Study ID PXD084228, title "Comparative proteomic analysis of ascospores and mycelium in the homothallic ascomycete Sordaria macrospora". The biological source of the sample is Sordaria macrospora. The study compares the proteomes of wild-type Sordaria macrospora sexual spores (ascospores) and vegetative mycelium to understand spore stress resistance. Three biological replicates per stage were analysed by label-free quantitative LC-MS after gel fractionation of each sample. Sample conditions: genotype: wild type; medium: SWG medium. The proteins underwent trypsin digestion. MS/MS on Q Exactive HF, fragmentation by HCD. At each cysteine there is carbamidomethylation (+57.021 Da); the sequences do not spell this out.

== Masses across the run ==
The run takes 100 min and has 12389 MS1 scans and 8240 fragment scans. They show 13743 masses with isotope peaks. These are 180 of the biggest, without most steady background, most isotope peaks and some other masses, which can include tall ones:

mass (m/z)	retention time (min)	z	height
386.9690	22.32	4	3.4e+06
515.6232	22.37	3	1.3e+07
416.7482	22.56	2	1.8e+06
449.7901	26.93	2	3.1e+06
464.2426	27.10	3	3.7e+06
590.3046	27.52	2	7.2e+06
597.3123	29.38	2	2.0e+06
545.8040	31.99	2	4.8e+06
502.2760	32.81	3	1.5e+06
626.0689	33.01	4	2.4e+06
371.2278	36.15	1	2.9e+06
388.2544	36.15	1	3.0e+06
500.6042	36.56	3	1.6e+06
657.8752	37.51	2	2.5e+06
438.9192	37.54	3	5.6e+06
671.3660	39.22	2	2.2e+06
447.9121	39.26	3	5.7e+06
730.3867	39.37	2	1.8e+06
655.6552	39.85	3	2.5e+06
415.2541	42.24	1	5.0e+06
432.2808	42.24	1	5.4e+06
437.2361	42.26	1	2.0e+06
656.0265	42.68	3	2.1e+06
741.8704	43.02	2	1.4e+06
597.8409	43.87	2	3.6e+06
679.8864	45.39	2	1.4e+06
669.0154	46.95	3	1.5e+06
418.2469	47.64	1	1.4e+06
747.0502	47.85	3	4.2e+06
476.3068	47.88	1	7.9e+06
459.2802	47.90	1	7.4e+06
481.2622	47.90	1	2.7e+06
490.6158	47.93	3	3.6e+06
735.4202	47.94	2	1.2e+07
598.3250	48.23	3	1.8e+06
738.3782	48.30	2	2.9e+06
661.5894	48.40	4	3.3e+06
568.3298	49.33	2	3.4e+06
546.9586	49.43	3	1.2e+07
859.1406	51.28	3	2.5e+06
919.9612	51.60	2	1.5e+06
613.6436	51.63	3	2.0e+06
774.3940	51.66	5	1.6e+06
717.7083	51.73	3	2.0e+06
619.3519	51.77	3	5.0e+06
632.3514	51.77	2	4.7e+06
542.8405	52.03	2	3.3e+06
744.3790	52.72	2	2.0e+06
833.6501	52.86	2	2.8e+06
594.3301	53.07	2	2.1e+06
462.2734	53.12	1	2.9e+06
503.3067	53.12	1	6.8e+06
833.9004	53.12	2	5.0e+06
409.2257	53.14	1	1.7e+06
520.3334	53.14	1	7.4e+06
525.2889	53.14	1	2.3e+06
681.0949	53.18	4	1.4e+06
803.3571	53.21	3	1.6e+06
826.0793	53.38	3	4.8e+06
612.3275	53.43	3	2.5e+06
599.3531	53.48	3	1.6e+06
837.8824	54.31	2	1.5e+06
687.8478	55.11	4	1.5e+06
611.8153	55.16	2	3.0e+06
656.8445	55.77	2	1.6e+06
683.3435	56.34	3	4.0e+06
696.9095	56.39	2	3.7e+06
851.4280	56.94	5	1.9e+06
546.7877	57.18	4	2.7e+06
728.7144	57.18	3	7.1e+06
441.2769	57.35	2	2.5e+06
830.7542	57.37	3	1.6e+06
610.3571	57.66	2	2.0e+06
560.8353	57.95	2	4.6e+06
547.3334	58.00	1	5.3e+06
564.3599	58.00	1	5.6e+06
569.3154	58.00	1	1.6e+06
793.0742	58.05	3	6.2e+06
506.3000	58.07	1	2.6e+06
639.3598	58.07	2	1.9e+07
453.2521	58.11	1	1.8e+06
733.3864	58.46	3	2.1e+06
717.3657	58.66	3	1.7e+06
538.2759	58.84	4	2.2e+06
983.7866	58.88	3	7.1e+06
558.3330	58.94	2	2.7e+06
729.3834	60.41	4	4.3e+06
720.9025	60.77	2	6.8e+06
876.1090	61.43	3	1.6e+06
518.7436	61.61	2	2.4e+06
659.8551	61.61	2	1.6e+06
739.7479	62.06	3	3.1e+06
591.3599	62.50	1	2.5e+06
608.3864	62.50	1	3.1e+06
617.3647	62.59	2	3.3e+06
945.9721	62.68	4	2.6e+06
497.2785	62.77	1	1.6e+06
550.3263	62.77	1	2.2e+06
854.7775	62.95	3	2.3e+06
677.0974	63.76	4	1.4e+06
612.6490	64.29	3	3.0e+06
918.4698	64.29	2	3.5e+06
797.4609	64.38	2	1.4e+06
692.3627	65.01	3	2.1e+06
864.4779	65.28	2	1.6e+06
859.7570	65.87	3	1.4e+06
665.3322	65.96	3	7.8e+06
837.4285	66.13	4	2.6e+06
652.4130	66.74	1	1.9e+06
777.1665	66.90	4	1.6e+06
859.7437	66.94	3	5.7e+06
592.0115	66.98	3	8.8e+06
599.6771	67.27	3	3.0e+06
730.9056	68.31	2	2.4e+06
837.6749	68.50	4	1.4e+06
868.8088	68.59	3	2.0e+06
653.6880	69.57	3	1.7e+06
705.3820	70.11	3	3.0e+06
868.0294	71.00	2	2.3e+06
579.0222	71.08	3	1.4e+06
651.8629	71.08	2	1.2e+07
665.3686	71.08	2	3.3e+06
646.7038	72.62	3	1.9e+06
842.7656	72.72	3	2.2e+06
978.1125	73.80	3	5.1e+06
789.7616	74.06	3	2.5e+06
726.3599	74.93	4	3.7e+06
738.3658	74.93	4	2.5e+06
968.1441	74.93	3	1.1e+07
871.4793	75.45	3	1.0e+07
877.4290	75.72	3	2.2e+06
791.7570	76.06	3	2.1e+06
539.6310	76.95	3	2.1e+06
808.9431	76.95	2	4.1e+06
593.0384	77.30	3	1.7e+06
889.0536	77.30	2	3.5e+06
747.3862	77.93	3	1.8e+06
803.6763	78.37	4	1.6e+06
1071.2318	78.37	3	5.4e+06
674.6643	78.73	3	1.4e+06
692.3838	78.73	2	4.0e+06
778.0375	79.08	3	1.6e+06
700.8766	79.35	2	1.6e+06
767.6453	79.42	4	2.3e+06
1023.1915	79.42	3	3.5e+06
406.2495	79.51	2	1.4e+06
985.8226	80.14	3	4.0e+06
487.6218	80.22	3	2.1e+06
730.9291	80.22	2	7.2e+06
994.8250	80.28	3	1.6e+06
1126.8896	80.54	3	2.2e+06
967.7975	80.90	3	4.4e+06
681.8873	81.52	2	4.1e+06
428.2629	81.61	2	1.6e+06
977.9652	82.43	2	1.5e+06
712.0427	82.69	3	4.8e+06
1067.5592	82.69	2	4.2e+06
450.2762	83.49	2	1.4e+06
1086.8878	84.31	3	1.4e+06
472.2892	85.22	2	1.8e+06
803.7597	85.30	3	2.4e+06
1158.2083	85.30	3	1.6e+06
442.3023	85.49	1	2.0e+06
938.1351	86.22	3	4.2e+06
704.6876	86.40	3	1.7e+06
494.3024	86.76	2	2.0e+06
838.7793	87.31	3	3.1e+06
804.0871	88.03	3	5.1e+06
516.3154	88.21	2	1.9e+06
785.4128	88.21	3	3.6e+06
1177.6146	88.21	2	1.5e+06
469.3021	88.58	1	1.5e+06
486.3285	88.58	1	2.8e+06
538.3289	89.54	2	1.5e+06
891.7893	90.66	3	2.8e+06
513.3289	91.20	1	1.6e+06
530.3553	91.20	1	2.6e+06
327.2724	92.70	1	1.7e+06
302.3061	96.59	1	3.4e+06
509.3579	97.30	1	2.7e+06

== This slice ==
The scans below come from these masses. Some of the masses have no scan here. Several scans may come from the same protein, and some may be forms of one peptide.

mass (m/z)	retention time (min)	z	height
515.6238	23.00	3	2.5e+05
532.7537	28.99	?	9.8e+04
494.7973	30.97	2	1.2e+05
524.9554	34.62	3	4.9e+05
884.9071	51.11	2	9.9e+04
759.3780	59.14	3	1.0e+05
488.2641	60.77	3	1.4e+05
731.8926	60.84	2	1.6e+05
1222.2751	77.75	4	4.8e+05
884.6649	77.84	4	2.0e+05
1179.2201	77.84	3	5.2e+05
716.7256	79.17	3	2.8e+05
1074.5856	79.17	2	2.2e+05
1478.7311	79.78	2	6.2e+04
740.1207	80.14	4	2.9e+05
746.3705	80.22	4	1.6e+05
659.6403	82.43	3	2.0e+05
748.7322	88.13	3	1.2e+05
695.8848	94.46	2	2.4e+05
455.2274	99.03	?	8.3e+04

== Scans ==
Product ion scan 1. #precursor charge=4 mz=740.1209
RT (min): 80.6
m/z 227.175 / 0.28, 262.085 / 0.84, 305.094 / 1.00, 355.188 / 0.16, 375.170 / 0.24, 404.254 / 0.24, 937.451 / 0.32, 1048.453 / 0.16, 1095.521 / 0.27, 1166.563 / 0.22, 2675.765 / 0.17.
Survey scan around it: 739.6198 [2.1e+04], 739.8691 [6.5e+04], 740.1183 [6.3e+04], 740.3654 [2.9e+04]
Assigned peaks: y4 404.254 | y9 937.451 | y11 +GT 1095.521 | y12 +A 1166.563 | b2 +NM[Oxidation] 262.085 | b3 +I 375.170 | internal-IL 227.175
Proposed sequence: NM[Oxidation]ITGTSQADCAILIIAAGTGEFEAGISK selected as M+2
Probability correct: 60%

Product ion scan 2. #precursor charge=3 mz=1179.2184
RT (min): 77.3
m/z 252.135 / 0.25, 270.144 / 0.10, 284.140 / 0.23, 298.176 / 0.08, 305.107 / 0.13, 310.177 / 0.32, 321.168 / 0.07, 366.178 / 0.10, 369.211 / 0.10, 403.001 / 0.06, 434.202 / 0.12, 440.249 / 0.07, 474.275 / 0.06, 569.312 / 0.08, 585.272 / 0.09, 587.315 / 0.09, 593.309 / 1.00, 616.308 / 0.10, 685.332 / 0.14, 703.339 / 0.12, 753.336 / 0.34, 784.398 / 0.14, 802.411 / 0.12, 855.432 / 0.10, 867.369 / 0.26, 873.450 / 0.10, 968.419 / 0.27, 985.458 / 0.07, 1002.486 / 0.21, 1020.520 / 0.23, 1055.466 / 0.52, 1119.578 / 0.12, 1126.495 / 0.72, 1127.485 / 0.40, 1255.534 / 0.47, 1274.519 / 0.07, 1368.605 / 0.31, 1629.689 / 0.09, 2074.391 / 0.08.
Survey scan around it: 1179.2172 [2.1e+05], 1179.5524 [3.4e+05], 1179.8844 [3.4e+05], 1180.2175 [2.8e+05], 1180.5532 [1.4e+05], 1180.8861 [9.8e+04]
Assigned peaks: y2 +YK 310.177 | y4 +PW 593.309 | y5 +C 753.336 | y6 +N 867.369 | y7 +T 968.419 | y8 +S 1055.466 | y9 +A 1126.495 | y10 +E 1255.534 | y11 +L 1368.605 | y13 +NM[Oxidation] 1629.689 | b4 434.202 | b7 +PAT 703.339 | b8 +V 802.411 | b9 +A 873.450 | b10 +F 1020.520 | b11 +V 1119.578 | b6-NH3 585.272 | b7-H2O 685.332 | b8-H2O 784.398 | b9-H2O 855.432 | b10-H2O 1002.486 | internal-PAT-H2O 252.135 | internal-PAT 270.144 | internal-PW 284.140 | internal-PIS 298.176 | internal-PATV 369.211 | internal-PATVA 440.249 | internal-PATVAF 587.315 | internal-PISGFN 616.308
Proposed sequence: VGYNPATVAFVPISGFNGDNM[Oxidation]LEASTNCPWYK
Probability correct: 99%

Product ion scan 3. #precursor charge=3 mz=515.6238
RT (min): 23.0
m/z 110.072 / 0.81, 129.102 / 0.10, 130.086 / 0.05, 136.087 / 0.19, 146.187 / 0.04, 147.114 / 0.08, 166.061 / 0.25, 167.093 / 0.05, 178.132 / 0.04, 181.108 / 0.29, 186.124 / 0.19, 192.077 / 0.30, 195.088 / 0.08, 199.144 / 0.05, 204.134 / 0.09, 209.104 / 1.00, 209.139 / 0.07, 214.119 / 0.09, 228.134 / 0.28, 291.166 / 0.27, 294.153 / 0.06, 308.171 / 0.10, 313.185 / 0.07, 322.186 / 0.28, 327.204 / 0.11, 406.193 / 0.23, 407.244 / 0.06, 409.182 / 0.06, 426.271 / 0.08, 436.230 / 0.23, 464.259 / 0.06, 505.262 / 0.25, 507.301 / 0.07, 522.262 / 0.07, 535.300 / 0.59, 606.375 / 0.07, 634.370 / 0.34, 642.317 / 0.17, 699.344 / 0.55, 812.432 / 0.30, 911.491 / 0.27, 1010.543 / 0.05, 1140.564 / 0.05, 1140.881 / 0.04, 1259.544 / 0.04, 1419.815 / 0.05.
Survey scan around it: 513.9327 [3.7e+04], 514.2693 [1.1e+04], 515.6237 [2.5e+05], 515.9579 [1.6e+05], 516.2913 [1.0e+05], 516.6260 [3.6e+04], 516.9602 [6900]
Assigned peaks: y1 +K 147.114 | y2 +G 204.134 | y3 +S 291.166 | y4 +D 406.193 | y5 +V 505.262 | y6 +H 642.317 | y7 +G 699.344 | y8 +I 812.432 | y9 +V 911.491 | b2 +AH 209.104 | b3 +I 322.186 | b4 +N 436.230 | b5 +V 535.300 | b6 +V 634.370 | y1-H2O 129.102 | y1-NH3 130.086 | y2-H2O 186.124 | y4-NH3(2+) 195.088 | a2 181.108 | a5 507.301 | a6 606.375 | internal-VV 199.144 | internal-NV 214.119 | internal-IN 228.134 | internal-GHV 294.153 | internal-IGH 308.171 | internal-NVV 313.185 | internal-INV 327.204 | internal-GHVD 409.182 | internal-INVV 426.271 | internal-HINV 464.259 | Imm-H 110.072
Proposed sequence: AHINVVVIGHVDSGK
Probability correct: 99%

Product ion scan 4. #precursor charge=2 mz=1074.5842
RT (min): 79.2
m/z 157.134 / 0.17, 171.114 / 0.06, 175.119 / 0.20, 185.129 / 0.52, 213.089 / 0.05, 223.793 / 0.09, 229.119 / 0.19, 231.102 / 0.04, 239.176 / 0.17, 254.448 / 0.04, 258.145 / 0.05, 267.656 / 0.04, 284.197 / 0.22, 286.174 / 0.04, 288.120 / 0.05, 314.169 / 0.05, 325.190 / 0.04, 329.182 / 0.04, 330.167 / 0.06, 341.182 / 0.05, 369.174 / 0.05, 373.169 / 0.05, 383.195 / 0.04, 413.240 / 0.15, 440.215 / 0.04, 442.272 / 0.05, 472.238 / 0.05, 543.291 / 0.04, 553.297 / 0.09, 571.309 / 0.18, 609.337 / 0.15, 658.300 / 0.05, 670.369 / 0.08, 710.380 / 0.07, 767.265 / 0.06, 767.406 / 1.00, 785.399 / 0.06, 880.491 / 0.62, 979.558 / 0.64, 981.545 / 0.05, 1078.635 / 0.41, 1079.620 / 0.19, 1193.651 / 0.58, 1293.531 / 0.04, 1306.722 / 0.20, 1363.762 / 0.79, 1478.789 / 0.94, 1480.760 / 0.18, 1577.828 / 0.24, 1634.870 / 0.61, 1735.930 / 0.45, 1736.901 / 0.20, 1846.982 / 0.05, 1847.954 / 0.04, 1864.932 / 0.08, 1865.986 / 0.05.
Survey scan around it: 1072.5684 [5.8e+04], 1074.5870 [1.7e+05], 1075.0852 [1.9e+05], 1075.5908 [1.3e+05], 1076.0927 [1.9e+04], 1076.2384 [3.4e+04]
Assigned peaks: y1 +R 175.119 | y5 609.337 | y6 +T 710.380 | y7 +G 767.406 | y8 +I 880.491 | y9 +V 979.558 | y10 +V 1078.635 | y11 +D 1193.651 | y12 +L 1306.722 | y13 +G 1363.762 | y14 +D 1478.789 | y16 +GV 1634.870 | y17 +T 1735.930 | b2 +LA 185.129 | b3 +V 284.197 | b4 +E 413.240 | b6 +TG 571.309 | b7 +V 670.369 | b8 +D 785.399 | y18-H2O 1846.982 | y18-NH3 1847.954 | b6-H2O 553.297 | a2 157.134 | internal-AV 171.114 | internal-VE 229.119 | internal-TGV 258.145 | internal-ETG 288.120 | internal-DVV 314.169 | internal-VET 330.167 | internal-TGVD 373.169
Proposed sequence: LAVETGVDGLDVVIGTSSFLR
Probability correct: 99%

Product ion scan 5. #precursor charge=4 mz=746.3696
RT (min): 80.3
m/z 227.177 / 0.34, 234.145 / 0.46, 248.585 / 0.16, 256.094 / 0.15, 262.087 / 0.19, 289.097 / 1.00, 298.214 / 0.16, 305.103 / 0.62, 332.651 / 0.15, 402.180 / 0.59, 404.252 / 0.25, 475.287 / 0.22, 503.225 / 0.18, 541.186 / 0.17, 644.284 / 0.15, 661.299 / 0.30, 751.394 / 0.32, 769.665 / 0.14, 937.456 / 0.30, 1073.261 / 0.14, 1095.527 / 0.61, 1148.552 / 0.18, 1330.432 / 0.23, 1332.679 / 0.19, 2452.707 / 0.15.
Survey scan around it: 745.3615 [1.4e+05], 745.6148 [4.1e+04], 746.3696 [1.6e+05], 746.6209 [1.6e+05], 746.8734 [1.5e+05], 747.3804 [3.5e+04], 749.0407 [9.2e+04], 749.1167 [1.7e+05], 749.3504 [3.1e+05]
Assigned peaks: y2 +SK 234.145 | y4 +GI 404.252 | y5 +A 475.287 | y7 +FE 751.394 | y9 +GE 937.456 | y11 +GT 1095.527 | b2 +[Carbamyl]-NM 289.097 | b3 +I 402.180 | b4 +T 503.225 | b6 +GT 661.299 | y12-H2O 1148.552 | y14-H2O 1332.679 | internal-IL 227.177 | internal-AIL 298.214
Proposed sequence: [Carbamyl]-NMITGTSQADCAILIIAAGTGEFEAGISK
Probability correct: 40%

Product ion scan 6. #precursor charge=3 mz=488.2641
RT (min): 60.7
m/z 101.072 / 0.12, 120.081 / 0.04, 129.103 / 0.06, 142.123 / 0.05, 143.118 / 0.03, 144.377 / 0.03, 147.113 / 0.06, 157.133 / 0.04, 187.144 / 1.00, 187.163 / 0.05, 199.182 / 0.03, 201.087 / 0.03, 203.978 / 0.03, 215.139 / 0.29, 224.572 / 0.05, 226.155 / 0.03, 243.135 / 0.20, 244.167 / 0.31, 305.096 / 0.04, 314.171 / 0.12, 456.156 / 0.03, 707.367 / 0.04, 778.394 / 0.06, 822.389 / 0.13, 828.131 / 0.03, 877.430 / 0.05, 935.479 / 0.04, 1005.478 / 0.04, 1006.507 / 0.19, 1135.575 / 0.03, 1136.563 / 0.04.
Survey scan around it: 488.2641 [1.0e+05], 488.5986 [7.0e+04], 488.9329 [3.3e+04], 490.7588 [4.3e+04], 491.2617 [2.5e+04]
Assigned peaks: y1 +K 147.113 | y2 +P 244.167 | y6 707.367 | y7 +D 822.389 | y8 +I 935.479 | y9 +A 1006.507 | y10 +E 1135.575 | b2 +TL 215.139 | y1-H2O 129.103 | y2-H2O 226.155 | a2 187.144 | internal-EA 201.087 | internal-LE 243.135 | internal-LEA 314.171 | Imm-Q 101.072
Proposed sequence: TLLEAIDAIEQPK with a sodium ion in place of a proton (+21.982 Da) (unlocalised)
Probability correct: 90%

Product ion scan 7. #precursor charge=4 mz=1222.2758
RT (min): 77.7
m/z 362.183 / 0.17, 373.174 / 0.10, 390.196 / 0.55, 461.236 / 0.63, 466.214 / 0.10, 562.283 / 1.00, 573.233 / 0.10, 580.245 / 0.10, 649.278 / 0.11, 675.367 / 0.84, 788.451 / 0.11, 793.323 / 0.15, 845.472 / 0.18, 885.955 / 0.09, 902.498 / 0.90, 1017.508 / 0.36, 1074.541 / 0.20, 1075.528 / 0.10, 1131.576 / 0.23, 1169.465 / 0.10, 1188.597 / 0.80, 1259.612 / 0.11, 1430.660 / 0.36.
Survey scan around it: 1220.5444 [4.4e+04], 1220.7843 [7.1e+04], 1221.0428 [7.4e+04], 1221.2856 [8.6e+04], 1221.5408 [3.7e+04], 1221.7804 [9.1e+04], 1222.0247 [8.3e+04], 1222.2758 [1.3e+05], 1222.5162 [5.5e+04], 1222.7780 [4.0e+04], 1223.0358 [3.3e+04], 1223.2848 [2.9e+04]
Assigned peaks: no assignments
Proposed sequence: unknown

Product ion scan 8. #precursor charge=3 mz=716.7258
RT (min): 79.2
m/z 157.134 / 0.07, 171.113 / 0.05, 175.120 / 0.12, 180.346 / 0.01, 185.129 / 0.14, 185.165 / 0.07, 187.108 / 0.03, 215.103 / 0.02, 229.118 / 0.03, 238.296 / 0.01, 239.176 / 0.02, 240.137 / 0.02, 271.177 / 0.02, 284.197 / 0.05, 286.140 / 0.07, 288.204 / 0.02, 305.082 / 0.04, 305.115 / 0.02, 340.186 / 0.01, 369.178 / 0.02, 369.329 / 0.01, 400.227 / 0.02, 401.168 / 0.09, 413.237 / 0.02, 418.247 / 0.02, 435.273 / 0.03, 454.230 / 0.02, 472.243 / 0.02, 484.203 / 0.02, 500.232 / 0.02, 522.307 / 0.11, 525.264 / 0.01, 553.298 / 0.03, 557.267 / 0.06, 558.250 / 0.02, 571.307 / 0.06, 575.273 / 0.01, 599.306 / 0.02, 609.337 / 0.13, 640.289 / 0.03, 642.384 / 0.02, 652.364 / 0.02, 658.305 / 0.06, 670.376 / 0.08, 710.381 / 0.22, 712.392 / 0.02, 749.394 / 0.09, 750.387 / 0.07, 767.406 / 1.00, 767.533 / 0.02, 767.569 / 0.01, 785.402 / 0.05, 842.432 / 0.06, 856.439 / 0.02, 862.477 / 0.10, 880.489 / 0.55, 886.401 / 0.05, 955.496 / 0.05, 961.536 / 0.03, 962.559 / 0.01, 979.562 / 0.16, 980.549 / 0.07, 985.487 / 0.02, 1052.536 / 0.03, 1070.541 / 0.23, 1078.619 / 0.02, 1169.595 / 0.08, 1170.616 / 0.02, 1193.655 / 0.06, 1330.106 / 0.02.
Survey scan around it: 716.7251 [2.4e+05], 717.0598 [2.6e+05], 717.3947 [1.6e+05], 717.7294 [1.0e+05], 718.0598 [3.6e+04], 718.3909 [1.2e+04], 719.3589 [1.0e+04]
The same neutral mass as scan 4, in a different charge state and at about the same time. The peaks in common include that scan's y1, y5, y6, y7, y8, y9, y10 and y11.
Assigned peaks: y1 +R 175.120 | y2 +L 288.204 | y3 +F 435.273 | y4 +S 522.307 | y5 +S 609.337 | y6 +T 710.381 | y7 +G 767.406 | y8 +I 880.489 | y9 +V 979.562 | y10 +V 1078.619 | y11 +D 1193.655 | b2 +LA 185.129 | b3 +V 284.197 | b4 +E 413.237 | b6 +TG 571.307 | b7 +V 670.376 | b8 +D 785.402 | b9 +G 842.432 | b10 +L 955.496 | b11 +D 1070.541 | b12 +V 1169.595 | y2-NH3 271.177 | y3-NH3 418.247 | y7-H2O 749.394 | y7-NH3 750.387 | y8-H2O 862.477 | y9-H2O 961.536 | b6-H2O 553.298 | b7-H2O 652.364 | b11-H2O 1052.536 | a2 157.134 | a7 642.384 | internal-AV 171.113 | internal-VD-CO 187.108 | internal-VD 215.103 | internal-VE 229.118 | internal-DGL 286.140 | internal-DGLD 401.168
Proposed sequence: LAVETGVDGLDVVIGTSSFLR
Probability correct: 99%

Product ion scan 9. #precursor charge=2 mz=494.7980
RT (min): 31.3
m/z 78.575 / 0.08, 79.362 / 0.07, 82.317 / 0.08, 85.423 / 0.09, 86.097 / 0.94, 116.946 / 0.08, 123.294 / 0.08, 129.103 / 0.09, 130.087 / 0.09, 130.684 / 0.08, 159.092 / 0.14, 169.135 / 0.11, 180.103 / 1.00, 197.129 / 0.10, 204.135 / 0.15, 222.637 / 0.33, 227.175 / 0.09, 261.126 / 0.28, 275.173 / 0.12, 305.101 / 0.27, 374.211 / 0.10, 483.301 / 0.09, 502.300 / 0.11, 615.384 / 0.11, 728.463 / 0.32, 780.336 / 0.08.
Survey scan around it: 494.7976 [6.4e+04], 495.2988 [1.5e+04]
Assigned peaks: y2 +GK 204.135 | y3 +A 275.173 | y5 +VQ 502.300 | y6 +L 615.384 | y7 +L 728.463 | b2 +IM[Oxidation] 261.126 | b3 +L 374.211 | y1-H2O 129.103 | y1-NH3 130.087 | b2-CH4SO 197.129 | internal-LL 227.175 | Imm-L/I 86.097
Proposed sequence: IM[Oxidation]LLVQAGK
Probability correct: 99%

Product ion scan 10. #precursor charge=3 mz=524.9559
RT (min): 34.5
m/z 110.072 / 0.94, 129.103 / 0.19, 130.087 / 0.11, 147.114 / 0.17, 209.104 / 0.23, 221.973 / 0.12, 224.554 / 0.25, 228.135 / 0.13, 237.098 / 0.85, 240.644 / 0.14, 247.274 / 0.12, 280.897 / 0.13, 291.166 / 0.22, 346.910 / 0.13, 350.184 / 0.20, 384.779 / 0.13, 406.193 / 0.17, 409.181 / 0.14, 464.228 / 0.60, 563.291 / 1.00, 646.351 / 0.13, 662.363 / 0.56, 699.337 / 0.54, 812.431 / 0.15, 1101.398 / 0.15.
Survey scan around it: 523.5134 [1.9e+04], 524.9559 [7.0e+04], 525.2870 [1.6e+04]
Compared with scan 3, this peptide measures about 28.00 Da heavier. The peaks in common include that scan's y1, y3, y4, y7 and y8. Shifted by that mass: that scan's b2 to 237.098, b3 to 350.184, b4 to 464.228, b5 to 563.291, b6 to 662.363.
Assigned peaks: y1 +K 147.114 | y3 +SG 291.166 | y4 +D 406.193 | y7 +GHV 699.337 | y8 +I 812.431 | b2 +[Formyl]-AH 237.098 | b3 +I 350.184 | b4 +N 464.228 | b5 +V 563.291 | b6 +V 662.363 | y1-H2O 129.103 | y1-NH3 130.087 | a2 209.104 | internal-IN 228.135 | internal-GHVD 409.181 | Imm-H 110.072
Proposed sequence: [Formyl]-AHINVVVIGHVDSGK
Probability correct: 90%

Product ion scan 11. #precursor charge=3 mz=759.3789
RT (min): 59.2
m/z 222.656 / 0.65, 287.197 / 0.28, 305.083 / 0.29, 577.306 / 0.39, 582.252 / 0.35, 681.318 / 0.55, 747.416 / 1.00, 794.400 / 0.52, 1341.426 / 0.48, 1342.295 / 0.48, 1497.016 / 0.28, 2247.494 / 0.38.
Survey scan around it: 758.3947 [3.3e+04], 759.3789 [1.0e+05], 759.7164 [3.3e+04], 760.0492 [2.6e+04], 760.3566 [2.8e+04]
Assigned peaks: y5 577.306 | y7 +GI 747.416 | b5 582.252 | b6 +V 681.318 | b7 +I 794.400
Proposed sequence: HEDTVVIYDSQELGIFSAPR
Probability correct: 90%

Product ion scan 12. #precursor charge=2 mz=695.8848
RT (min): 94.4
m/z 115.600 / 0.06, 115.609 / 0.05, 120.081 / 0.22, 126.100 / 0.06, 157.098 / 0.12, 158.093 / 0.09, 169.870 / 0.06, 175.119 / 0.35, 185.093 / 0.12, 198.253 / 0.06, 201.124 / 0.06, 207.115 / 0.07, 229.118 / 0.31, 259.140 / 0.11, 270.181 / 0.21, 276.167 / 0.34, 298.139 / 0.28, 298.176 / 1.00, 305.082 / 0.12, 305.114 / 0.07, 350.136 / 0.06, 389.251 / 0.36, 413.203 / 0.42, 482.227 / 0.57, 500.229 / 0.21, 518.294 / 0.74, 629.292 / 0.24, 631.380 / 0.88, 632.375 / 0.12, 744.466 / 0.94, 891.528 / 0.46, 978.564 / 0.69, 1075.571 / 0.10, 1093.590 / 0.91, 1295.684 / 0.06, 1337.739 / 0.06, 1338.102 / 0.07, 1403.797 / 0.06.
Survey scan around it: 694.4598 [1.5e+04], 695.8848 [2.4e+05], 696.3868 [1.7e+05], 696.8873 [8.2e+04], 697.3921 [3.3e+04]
Assigned peaks: y1 +R 175.119 | y2 +T 276.167 | y3 +I 389.251 | y4 +E 518.294 | y5 +I 631.380 | y6 +L 744.466 | y7 +F 891.528 | y8 +S 978.564 | y9 +D 1093.590 | b2 +[Formyl]-GV 185.093 | b3 +L 298.176 | b4 +D 413.203 | y1-NH3 158.093 | y2-NH3 259.140 | y9-H2O 1075.571 | b5-H2O 482.227 | b6-H2O 629.292 | a2 157.098 | a3 270.181 | internal-LD-CO 201.124 | internal-LD 229.118 | internal-DSF 350.136 | Imm-F 120.081
Proposed sequence: [Formyl]-GVLDSFLIEITR
Probability correct: 90%

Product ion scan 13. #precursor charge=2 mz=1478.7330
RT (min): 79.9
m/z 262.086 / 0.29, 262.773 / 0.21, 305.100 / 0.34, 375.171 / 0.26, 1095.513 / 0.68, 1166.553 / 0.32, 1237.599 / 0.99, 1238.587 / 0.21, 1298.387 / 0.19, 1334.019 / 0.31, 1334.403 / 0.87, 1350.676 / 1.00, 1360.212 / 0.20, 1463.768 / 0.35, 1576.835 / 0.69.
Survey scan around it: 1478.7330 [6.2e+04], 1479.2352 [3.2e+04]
Assigned peaks: y11 1095.513 | y12 +A 1166.553 | y13 +A 1237.599 | y14 +I 1350.676 | y15 +I 1463.768 | y16 +L 1576.835 | b2 +NM[Oxidation] 262.086 | b3 +I 375.171
Proposed sequence: NM[Oxidation]ITGTSQADCAILIIAAGTGEFEAGISK selected as M+1
Probability correct: 90%

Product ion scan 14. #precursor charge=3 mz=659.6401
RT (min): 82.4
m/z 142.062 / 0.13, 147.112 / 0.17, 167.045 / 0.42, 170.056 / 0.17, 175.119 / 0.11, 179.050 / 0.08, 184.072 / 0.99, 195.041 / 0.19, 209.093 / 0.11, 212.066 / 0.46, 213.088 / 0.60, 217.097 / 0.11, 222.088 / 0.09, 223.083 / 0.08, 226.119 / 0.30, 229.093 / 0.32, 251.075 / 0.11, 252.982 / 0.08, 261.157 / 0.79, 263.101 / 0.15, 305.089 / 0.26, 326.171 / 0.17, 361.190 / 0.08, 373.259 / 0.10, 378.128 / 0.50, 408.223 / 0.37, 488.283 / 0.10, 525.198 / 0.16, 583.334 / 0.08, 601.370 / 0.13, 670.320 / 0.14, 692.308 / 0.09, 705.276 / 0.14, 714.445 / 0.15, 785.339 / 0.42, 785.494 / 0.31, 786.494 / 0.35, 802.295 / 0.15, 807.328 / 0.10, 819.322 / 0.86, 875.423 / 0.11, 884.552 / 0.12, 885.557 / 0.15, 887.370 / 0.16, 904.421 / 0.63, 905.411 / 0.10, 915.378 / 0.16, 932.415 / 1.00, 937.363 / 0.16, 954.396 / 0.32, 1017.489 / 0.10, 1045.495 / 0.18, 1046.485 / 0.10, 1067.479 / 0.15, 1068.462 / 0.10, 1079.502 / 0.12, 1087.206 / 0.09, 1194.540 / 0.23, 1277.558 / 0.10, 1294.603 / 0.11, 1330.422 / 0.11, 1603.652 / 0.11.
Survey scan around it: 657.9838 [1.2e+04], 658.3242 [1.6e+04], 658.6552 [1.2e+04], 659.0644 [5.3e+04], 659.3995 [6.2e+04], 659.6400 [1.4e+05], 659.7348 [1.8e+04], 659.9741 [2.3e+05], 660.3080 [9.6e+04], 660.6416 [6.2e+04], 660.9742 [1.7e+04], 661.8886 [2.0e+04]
Assigned peaks: y1 +K 147.112 | y2 +N 261.157 | y3 +F 408.223 | y5 +DF 670.320 | y6 +D 785.339 | b2 +NN 229.093 | b6 705.276 | b7 +N 819.322 | b8 +L 932.415 | b9 +L 1045.495 | b2-NH3 212.066 | b7-NH3 802.295 | b8-NH3 915.378 | internal-FDD 378.128 | internal-NLLF 488.283 | internal-FDDF 525.198
Proposed sequence: NNPDLENLLFDDFFNK, carrying a sodium ion in place of a proton (+21.982 Da) at an undetermined site
Probability correct: 90%

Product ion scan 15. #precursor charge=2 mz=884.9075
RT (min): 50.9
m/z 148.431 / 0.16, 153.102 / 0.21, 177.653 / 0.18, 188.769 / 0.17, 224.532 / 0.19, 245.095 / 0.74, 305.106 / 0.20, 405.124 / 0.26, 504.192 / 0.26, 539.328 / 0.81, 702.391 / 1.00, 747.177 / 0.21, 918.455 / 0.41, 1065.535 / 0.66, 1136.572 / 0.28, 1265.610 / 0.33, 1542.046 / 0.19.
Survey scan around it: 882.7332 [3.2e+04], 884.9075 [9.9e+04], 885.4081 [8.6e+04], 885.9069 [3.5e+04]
Assigned peaks: y5 539.328 | y6 +Y 702.391 | y8 +TD 918.455 | y9 +F 1065.535 | y10 +A 1136.572 | y11 +E 1265.610 | b2 +PM[Oxidation] 245.095 | b3 +C 405.124 | b4 +V 504.192
Proposed sequence: PM[Oxidation]CVEAFTDYPPLGR
Probability correct: 99%

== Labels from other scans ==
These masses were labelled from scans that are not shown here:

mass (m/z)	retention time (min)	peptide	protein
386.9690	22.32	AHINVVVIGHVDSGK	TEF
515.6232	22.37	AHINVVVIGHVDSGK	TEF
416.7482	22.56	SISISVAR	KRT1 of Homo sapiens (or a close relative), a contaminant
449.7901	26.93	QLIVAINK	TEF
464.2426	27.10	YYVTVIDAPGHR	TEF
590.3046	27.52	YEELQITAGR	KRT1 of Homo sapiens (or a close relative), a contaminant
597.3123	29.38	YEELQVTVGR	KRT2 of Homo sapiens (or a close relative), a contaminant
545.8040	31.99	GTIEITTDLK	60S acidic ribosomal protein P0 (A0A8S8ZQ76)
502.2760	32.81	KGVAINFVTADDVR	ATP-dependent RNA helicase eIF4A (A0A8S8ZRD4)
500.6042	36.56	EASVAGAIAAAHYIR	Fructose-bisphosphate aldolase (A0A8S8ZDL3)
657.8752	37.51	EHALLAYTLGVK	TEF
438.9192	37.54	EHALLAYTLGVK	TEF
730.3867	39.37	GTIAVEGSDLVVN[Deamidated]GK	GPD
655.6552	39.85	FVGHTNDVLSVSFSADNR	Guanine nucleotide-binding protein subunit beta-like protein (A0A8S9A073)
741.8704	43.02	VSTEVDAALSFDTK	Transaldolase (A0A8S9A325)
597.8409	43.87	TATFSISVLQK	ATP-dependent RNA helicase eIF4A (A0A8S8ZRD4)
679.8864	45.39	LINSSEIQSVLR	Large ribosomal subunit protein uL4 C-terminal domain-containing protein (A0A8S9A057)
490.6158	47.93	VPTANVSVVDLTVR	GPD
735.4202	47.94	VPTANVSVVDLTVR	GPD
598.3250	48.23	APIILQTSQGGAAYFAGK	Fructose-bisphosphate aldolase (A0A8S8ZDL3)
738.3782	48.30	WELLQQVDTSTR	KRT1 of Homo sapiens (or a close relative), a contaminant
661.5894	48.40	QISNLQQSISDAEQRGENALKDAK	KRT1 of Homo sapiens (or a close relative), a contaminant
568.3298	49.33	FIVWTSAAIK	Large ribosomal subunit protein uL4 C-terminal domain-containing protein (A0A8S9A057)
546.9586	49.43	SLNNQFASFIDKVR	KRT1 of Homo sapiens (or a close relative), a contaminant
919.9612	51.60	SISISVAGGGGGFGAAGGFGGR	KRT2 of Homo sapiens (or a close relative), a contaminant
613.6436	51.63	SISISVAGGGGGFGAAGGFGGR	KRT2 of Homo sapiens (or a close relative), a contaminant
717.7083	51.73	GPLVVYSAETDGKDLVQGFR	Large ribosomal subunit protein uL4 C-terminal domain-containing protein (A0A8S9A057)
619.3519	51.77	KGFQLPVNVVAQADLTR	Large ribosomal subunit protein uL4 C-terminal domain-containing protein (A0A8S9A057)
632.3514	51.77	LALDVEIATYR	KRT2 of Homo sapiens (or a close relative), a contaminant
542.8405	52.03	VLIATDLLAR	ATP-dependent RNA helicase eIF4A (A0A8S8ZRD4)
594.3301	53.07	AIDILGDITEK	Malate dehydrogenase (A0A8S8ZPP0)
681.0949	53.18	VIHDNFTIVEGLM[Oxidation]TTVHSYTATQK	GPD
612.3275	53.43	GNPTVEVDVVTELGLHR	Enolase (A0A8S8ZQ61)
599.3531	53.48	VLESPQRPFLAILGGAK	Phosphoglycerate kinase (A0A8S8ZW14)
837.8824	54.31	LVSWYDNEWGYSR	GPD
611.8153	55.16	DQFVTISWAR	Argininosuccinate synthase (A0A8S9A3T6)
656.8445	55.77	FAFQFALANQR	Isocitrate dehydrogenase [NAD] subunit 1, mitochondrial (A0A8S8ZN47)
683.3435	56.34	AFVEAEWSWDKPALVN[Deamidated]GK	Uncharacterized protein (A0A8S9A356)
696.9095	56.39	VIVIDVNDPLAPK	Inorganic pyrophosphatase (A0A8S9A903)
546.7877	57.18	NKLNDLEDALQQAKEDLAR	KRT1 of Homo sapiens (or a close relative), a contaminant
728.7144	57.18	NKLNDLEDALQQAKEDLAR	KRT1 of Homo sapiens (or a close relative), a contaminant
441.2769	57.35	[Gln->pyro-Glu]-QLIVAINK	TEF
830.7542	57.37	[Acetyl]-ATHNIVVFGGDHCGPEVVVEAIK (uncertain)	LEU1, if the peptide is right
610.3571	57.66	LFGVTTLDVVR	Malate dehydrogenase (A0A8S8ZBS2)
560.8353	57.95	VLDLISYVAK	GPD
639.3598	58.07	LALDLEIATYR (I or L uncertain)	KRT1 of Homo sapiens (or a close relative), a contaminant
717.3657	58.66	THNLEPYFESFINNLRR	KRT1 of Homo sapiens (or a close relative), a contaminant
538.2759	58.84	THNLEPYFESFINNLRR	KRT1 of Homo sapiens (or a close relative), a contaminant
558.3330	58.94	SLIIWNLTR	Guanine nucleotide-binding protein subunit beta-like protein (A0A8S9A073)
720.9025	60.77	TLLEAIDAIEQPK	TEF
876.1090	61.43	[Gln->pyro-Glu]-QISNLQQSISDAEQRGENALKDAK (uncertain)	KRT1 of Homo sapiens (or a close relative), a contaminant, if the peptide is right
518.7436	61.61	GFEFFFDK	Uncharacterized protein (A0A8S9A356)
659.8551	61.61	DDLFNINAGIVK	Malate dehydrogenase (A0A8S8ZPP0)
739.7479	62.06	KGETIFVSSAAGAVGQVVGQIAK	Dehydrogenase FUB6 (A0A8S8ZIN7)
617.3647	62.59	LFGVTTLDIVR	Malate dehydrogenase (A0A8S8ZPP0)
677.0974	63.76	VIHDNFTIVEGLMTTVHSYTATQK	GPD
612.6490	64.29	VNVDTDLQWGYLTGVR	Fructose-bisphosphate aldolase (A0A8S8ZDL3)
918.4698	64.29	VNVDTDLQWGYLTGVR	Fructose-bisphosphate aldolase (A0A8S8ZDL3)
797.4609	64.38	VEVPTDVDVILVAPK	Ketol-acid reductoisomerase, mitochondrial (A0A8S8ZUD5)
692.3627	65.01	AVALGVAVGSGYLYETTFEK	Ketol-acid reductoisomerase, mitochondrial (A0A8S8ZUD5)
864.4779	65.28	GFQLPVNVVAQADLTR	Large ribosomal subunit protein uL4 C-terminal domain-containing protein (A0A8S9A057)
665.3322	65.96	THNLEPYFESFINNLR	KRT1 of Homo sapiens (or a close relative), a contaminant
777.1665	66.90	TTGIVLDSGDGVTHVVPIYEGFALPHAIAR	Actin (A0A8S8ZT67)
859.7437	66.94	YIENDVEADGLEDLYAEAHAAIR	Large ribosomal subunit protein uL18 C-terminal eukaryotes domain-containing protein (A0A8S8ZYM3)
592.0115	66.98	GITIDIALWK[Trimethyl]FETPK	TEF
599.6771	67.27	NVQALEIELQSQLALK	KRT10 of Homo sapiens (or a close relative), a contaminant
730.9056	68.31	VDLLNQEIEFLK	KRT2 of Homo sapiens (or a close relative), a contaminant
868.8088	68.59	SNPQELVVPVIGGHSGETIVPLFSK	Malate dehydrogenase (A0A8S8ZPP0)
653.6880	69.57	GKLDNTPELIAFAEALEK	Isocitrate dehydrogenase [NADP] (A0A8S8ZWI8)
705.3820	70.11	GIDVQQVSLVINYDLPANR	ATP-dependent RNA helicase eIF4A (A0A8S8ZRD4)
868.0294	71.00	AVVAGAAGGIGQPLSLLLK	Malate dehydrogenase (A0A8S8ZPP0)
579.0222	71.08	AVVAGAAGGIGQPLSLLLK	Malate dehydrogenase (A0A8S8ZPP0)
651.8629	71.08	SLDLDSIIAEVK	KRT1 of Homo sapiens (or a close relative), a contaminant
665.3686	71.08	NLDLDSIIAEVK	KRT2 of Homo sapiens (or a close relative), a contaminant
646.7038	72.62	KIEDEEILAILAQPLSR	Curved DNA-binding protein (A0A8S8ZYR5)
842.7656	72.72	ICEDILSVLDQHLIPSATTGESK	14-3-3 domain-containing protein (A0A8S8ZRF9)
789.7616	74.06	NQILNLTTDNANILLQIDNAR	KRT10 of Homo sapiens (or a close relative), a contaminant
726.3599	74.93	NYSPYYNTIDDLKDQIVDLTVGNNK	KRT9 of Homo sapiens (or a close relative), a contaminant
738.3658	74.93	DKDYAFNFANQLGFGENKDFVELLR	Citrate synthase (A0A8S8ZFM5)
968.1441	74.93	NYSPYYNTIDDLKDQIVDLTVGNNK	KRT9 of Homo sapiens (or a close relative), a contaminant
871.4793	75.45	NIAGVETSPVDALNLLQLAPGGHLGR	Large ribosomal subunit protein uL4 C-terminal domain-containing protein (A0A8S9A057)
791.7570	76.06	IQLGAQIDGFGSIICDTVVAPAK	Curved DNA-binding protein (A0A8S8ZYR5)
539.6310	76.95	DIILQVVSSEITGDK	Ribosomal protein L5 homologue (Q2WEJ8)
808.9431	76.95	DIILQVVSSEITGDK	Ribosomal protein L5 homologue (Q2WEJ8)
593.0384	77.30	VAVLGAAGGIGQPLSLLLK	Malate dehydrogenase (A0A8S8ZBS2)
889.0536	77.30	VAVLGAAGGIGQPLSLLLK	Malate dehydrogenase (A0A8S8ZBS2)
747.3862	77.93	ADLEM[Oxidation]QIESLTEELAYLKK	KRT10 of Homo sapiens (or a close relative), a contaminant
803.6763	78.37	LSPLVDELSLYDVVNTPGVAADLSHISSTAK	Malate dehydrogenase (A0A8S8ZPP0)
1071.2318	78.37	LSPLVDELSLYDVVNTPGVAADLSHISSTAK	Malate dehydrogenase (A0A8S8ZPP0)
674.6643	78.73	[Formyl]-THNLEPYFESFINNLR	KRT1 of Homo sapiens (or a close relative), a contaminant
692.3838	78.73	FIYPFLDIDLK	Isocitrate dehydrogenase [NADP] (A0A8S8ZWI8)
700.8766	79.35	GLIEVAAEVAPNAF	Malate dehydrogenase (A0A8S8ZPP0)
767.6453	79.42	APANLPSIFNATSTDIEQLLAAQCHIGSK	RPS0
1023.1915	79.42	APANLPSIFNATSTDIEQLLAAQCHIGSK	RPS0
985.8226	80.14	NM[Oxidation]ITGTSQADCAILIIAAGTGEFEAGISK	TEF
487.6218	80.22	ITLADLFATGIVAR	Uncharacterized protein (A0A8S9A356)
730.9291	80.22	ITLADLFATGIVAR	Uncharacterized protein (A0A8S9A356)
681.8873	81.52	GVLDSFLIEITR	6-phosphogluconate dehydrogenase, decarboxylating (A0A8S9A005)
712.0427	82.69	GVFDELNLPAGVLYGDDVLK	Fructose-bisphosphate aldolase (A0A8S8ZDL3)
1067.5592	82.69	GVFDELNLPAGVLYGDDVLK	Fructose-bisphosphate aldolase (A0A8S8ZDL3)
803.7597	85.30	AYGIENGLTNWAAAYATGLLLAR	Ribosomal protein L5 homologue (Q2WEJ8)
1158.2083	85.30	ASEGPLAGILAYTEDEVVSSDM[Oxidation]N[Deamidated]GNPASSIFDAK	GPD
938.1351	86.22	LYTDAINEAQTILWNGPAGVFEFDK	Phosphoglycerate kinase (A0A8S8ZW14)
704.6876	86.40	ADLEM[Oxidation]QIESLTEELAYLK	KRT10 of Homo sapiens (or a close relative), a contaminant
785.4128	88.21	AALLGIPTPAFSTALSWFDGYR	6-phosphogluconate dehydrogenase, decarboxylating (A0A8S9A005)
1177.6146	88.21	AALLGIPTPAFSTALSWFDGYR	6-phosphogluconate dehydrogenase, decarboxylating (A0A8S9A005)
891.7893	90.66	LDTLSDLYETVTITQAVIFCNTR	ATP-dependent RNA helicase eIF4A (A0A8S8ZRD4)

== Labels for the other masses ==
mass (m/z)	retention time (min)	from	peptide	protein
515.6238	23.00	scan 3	AHINVVVIGHVDSGK	TEF
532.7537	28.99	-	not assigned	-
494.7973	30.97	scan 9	IM[Oxidation]LLVQAGK	6-phosphogluconate dehydrogenase, decarboxylating (A0A8S9A005)
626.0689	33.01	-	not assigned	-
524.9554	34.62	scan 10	[Formyl]-AHINVVVIGHVDSGK	TEF
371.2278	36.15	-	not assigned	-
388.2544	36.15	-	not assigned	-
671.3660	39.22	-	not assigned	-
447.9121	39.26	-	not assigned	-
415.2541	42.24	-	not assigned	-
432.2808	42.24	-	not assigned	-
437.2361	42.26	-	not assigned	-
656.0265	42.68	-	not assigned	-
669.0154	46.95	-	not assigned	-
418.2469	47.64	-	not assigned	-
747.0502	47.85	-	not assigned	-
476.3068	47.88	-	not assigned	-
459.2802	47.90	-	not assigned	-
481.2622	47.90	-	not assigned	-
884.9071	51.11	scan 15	PM[Oxidation]CVEAFTDYPPLGR	TEF
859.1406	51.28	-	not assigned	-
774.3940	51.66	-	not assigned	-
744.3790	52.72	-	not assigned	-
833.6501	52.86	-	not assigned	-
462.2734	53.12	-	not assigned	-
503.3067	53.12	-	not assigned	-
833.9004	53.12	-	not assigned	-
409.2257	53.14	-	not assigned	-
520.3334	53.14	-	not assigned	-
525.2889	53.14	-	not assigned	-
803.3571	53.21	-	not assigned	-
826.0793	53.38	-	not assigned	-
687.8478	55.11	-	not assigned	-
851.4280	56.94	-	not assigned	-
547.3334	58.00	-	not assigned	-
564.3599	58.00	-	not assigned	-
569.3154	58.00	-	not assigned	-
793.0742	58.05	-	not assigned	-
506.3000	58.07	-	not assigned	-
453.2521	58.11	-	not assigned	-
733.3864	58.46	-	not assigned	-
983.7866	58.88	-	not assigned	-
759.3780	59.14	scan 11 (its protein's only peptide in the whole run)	HEDTVVIYDSQELGIFSAPR	Rhodanese domain-containing protein (A0A8S8ZGU9) (rests on one peptide)
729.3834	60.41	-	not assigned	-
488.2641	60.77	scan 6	TLLEAIDAIEQPK with a sodium ion in place of a proton (+21.982 Da); the site is not settled	TEF
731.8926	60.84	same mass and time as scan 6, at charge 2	TLLEAIDAIEQPK + a sodium ion in place of a proton (+21.982 Da) (site open)	TEF
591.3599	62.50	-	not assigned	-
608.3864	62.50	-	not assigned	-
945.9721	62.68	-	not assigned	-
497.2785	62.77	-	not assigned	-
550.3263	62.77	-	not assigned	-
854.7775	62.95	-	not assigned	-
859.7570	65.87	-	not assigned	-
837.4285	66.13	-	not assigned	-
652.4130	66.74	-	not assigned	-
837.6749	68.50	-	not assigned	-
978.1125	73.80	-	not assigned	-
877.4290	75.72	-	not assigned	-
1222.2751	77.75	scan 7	not assigned	-
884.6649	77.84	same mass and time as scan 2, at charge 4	VGYNPATVAFVPISGFNGDNM[Oxidation]LEASTNCPWYK	TEF
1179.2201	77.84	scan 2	VGYNPATVAFVPISGFNGDNM[Oxidation]LEASTNCPWYK	TEF
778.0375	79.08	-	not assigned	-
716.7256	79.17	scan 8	LAVETGVDGLDVVIGTSSFLR	homocitrate synthase (A0A8S8ZY16)
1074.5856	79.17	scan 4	LAVETGVDGLDVVIGTSSFLR	homocitrate synthase (A0A8S8ZY16)
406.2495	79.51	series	likely an ethoxylated polymer, in a series 44.026 Da apart in neutral mass	-
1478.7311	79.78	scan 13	NM[Oxidation]ITGTSQADCAILIIAAGTGEFEAGISK selected as M+1	TEF
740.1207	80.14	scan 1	NM[Oxidation]ITGTSQADCAILIIAAGTGEFEAGISK selected as M+2 (uncertain)	TEF, if the peptide is right
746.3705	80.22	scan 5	[Carbamyl]-NMITGTSQADCAILIIAAGTGEFEAGISK (only a guess)	TEF, if the peptide is right
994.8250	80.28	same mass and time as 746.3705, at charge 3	[Carbamyl]-NMITGTSQADCAILIIAAGTGEFEAGISK (only a guess)	TEF, if the peptide is right
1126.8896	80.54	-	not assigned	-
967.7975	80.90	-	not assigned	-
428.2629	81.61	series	likely an ethoxylated polymer, in a series 44.026 Da apart in neutral mass	-
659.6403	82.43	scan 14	NNPDLENLLFDDFFNK with a sodium ion in place of a proton (+21.982 Da) (unlocalised)	6-phosphogluconate dehydrogenase, decarboxylating (A0A8S9A005)
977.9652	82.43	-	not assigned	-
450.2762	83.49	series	likely an ethoxylated polymer, in a series 44.026 Da apart in neutral mass	-
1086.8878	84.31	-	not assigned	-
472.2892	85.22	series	likely an ethoxylated polymer, in a series 44.026 Da apart in neutral mass	-
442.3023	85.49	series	likely an ethoxylated polymer, in a series 44.026 Da apart in neutral mass	-
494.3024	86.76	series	likely an ethoxylated polymer, in a series 44.026 Da apart in neutral mass	-
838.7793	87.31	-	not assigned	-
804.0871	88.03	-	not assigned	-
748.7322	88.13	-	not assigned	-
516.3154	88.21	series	likely an ethoxylated polymer, in a series 44.026 Da apart in neutral mass	-
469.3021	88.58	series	likely an ethoxylated polymer, in a series 44.026 Da apart in neutral mass	-
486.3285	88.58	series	likely an ethoxylated polymer, in a series 44.026 Da apart in neutral mass	-
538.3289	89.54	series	likely an ethoxylated polymer, in a series 44.026 Da apart in neutral mass	-
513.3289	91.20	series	likely an ethoxylated polymer, in a series 44.026 Da apart in neutral mass	-
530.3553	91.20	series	likely an ethoxylated polymer, in a series 44.026 Da apart in neutral mass	-
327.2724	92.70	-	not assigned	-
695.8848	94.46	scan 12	[Formyl]-GVLDSFLIEITR	6-phosphogluconate dehydrogenase, decarboxylating (A0A8S9A005)
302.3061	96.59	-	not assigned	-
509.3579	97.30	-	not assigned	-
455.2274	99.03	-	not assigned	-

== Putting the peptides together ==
- Scans 2, 3, 6, 10, 13 and 15: 5 peptides of Elongation factor 1-alpha (TEF, Q09069). These scans cover residues 7-21, 102-130, 180-211, 226-238 and 408-422 of its 460 residues. Scans 1 and 5 may belong here too.
- Scans 9, 12 and 14: 3 peptides of 6-phosphogluconate dehydrogenase, decarboxylating (SMACR_02832, A0A8S9A005). These scans cover residues 73-81, 227-238 and 384-399 of its 492 residues.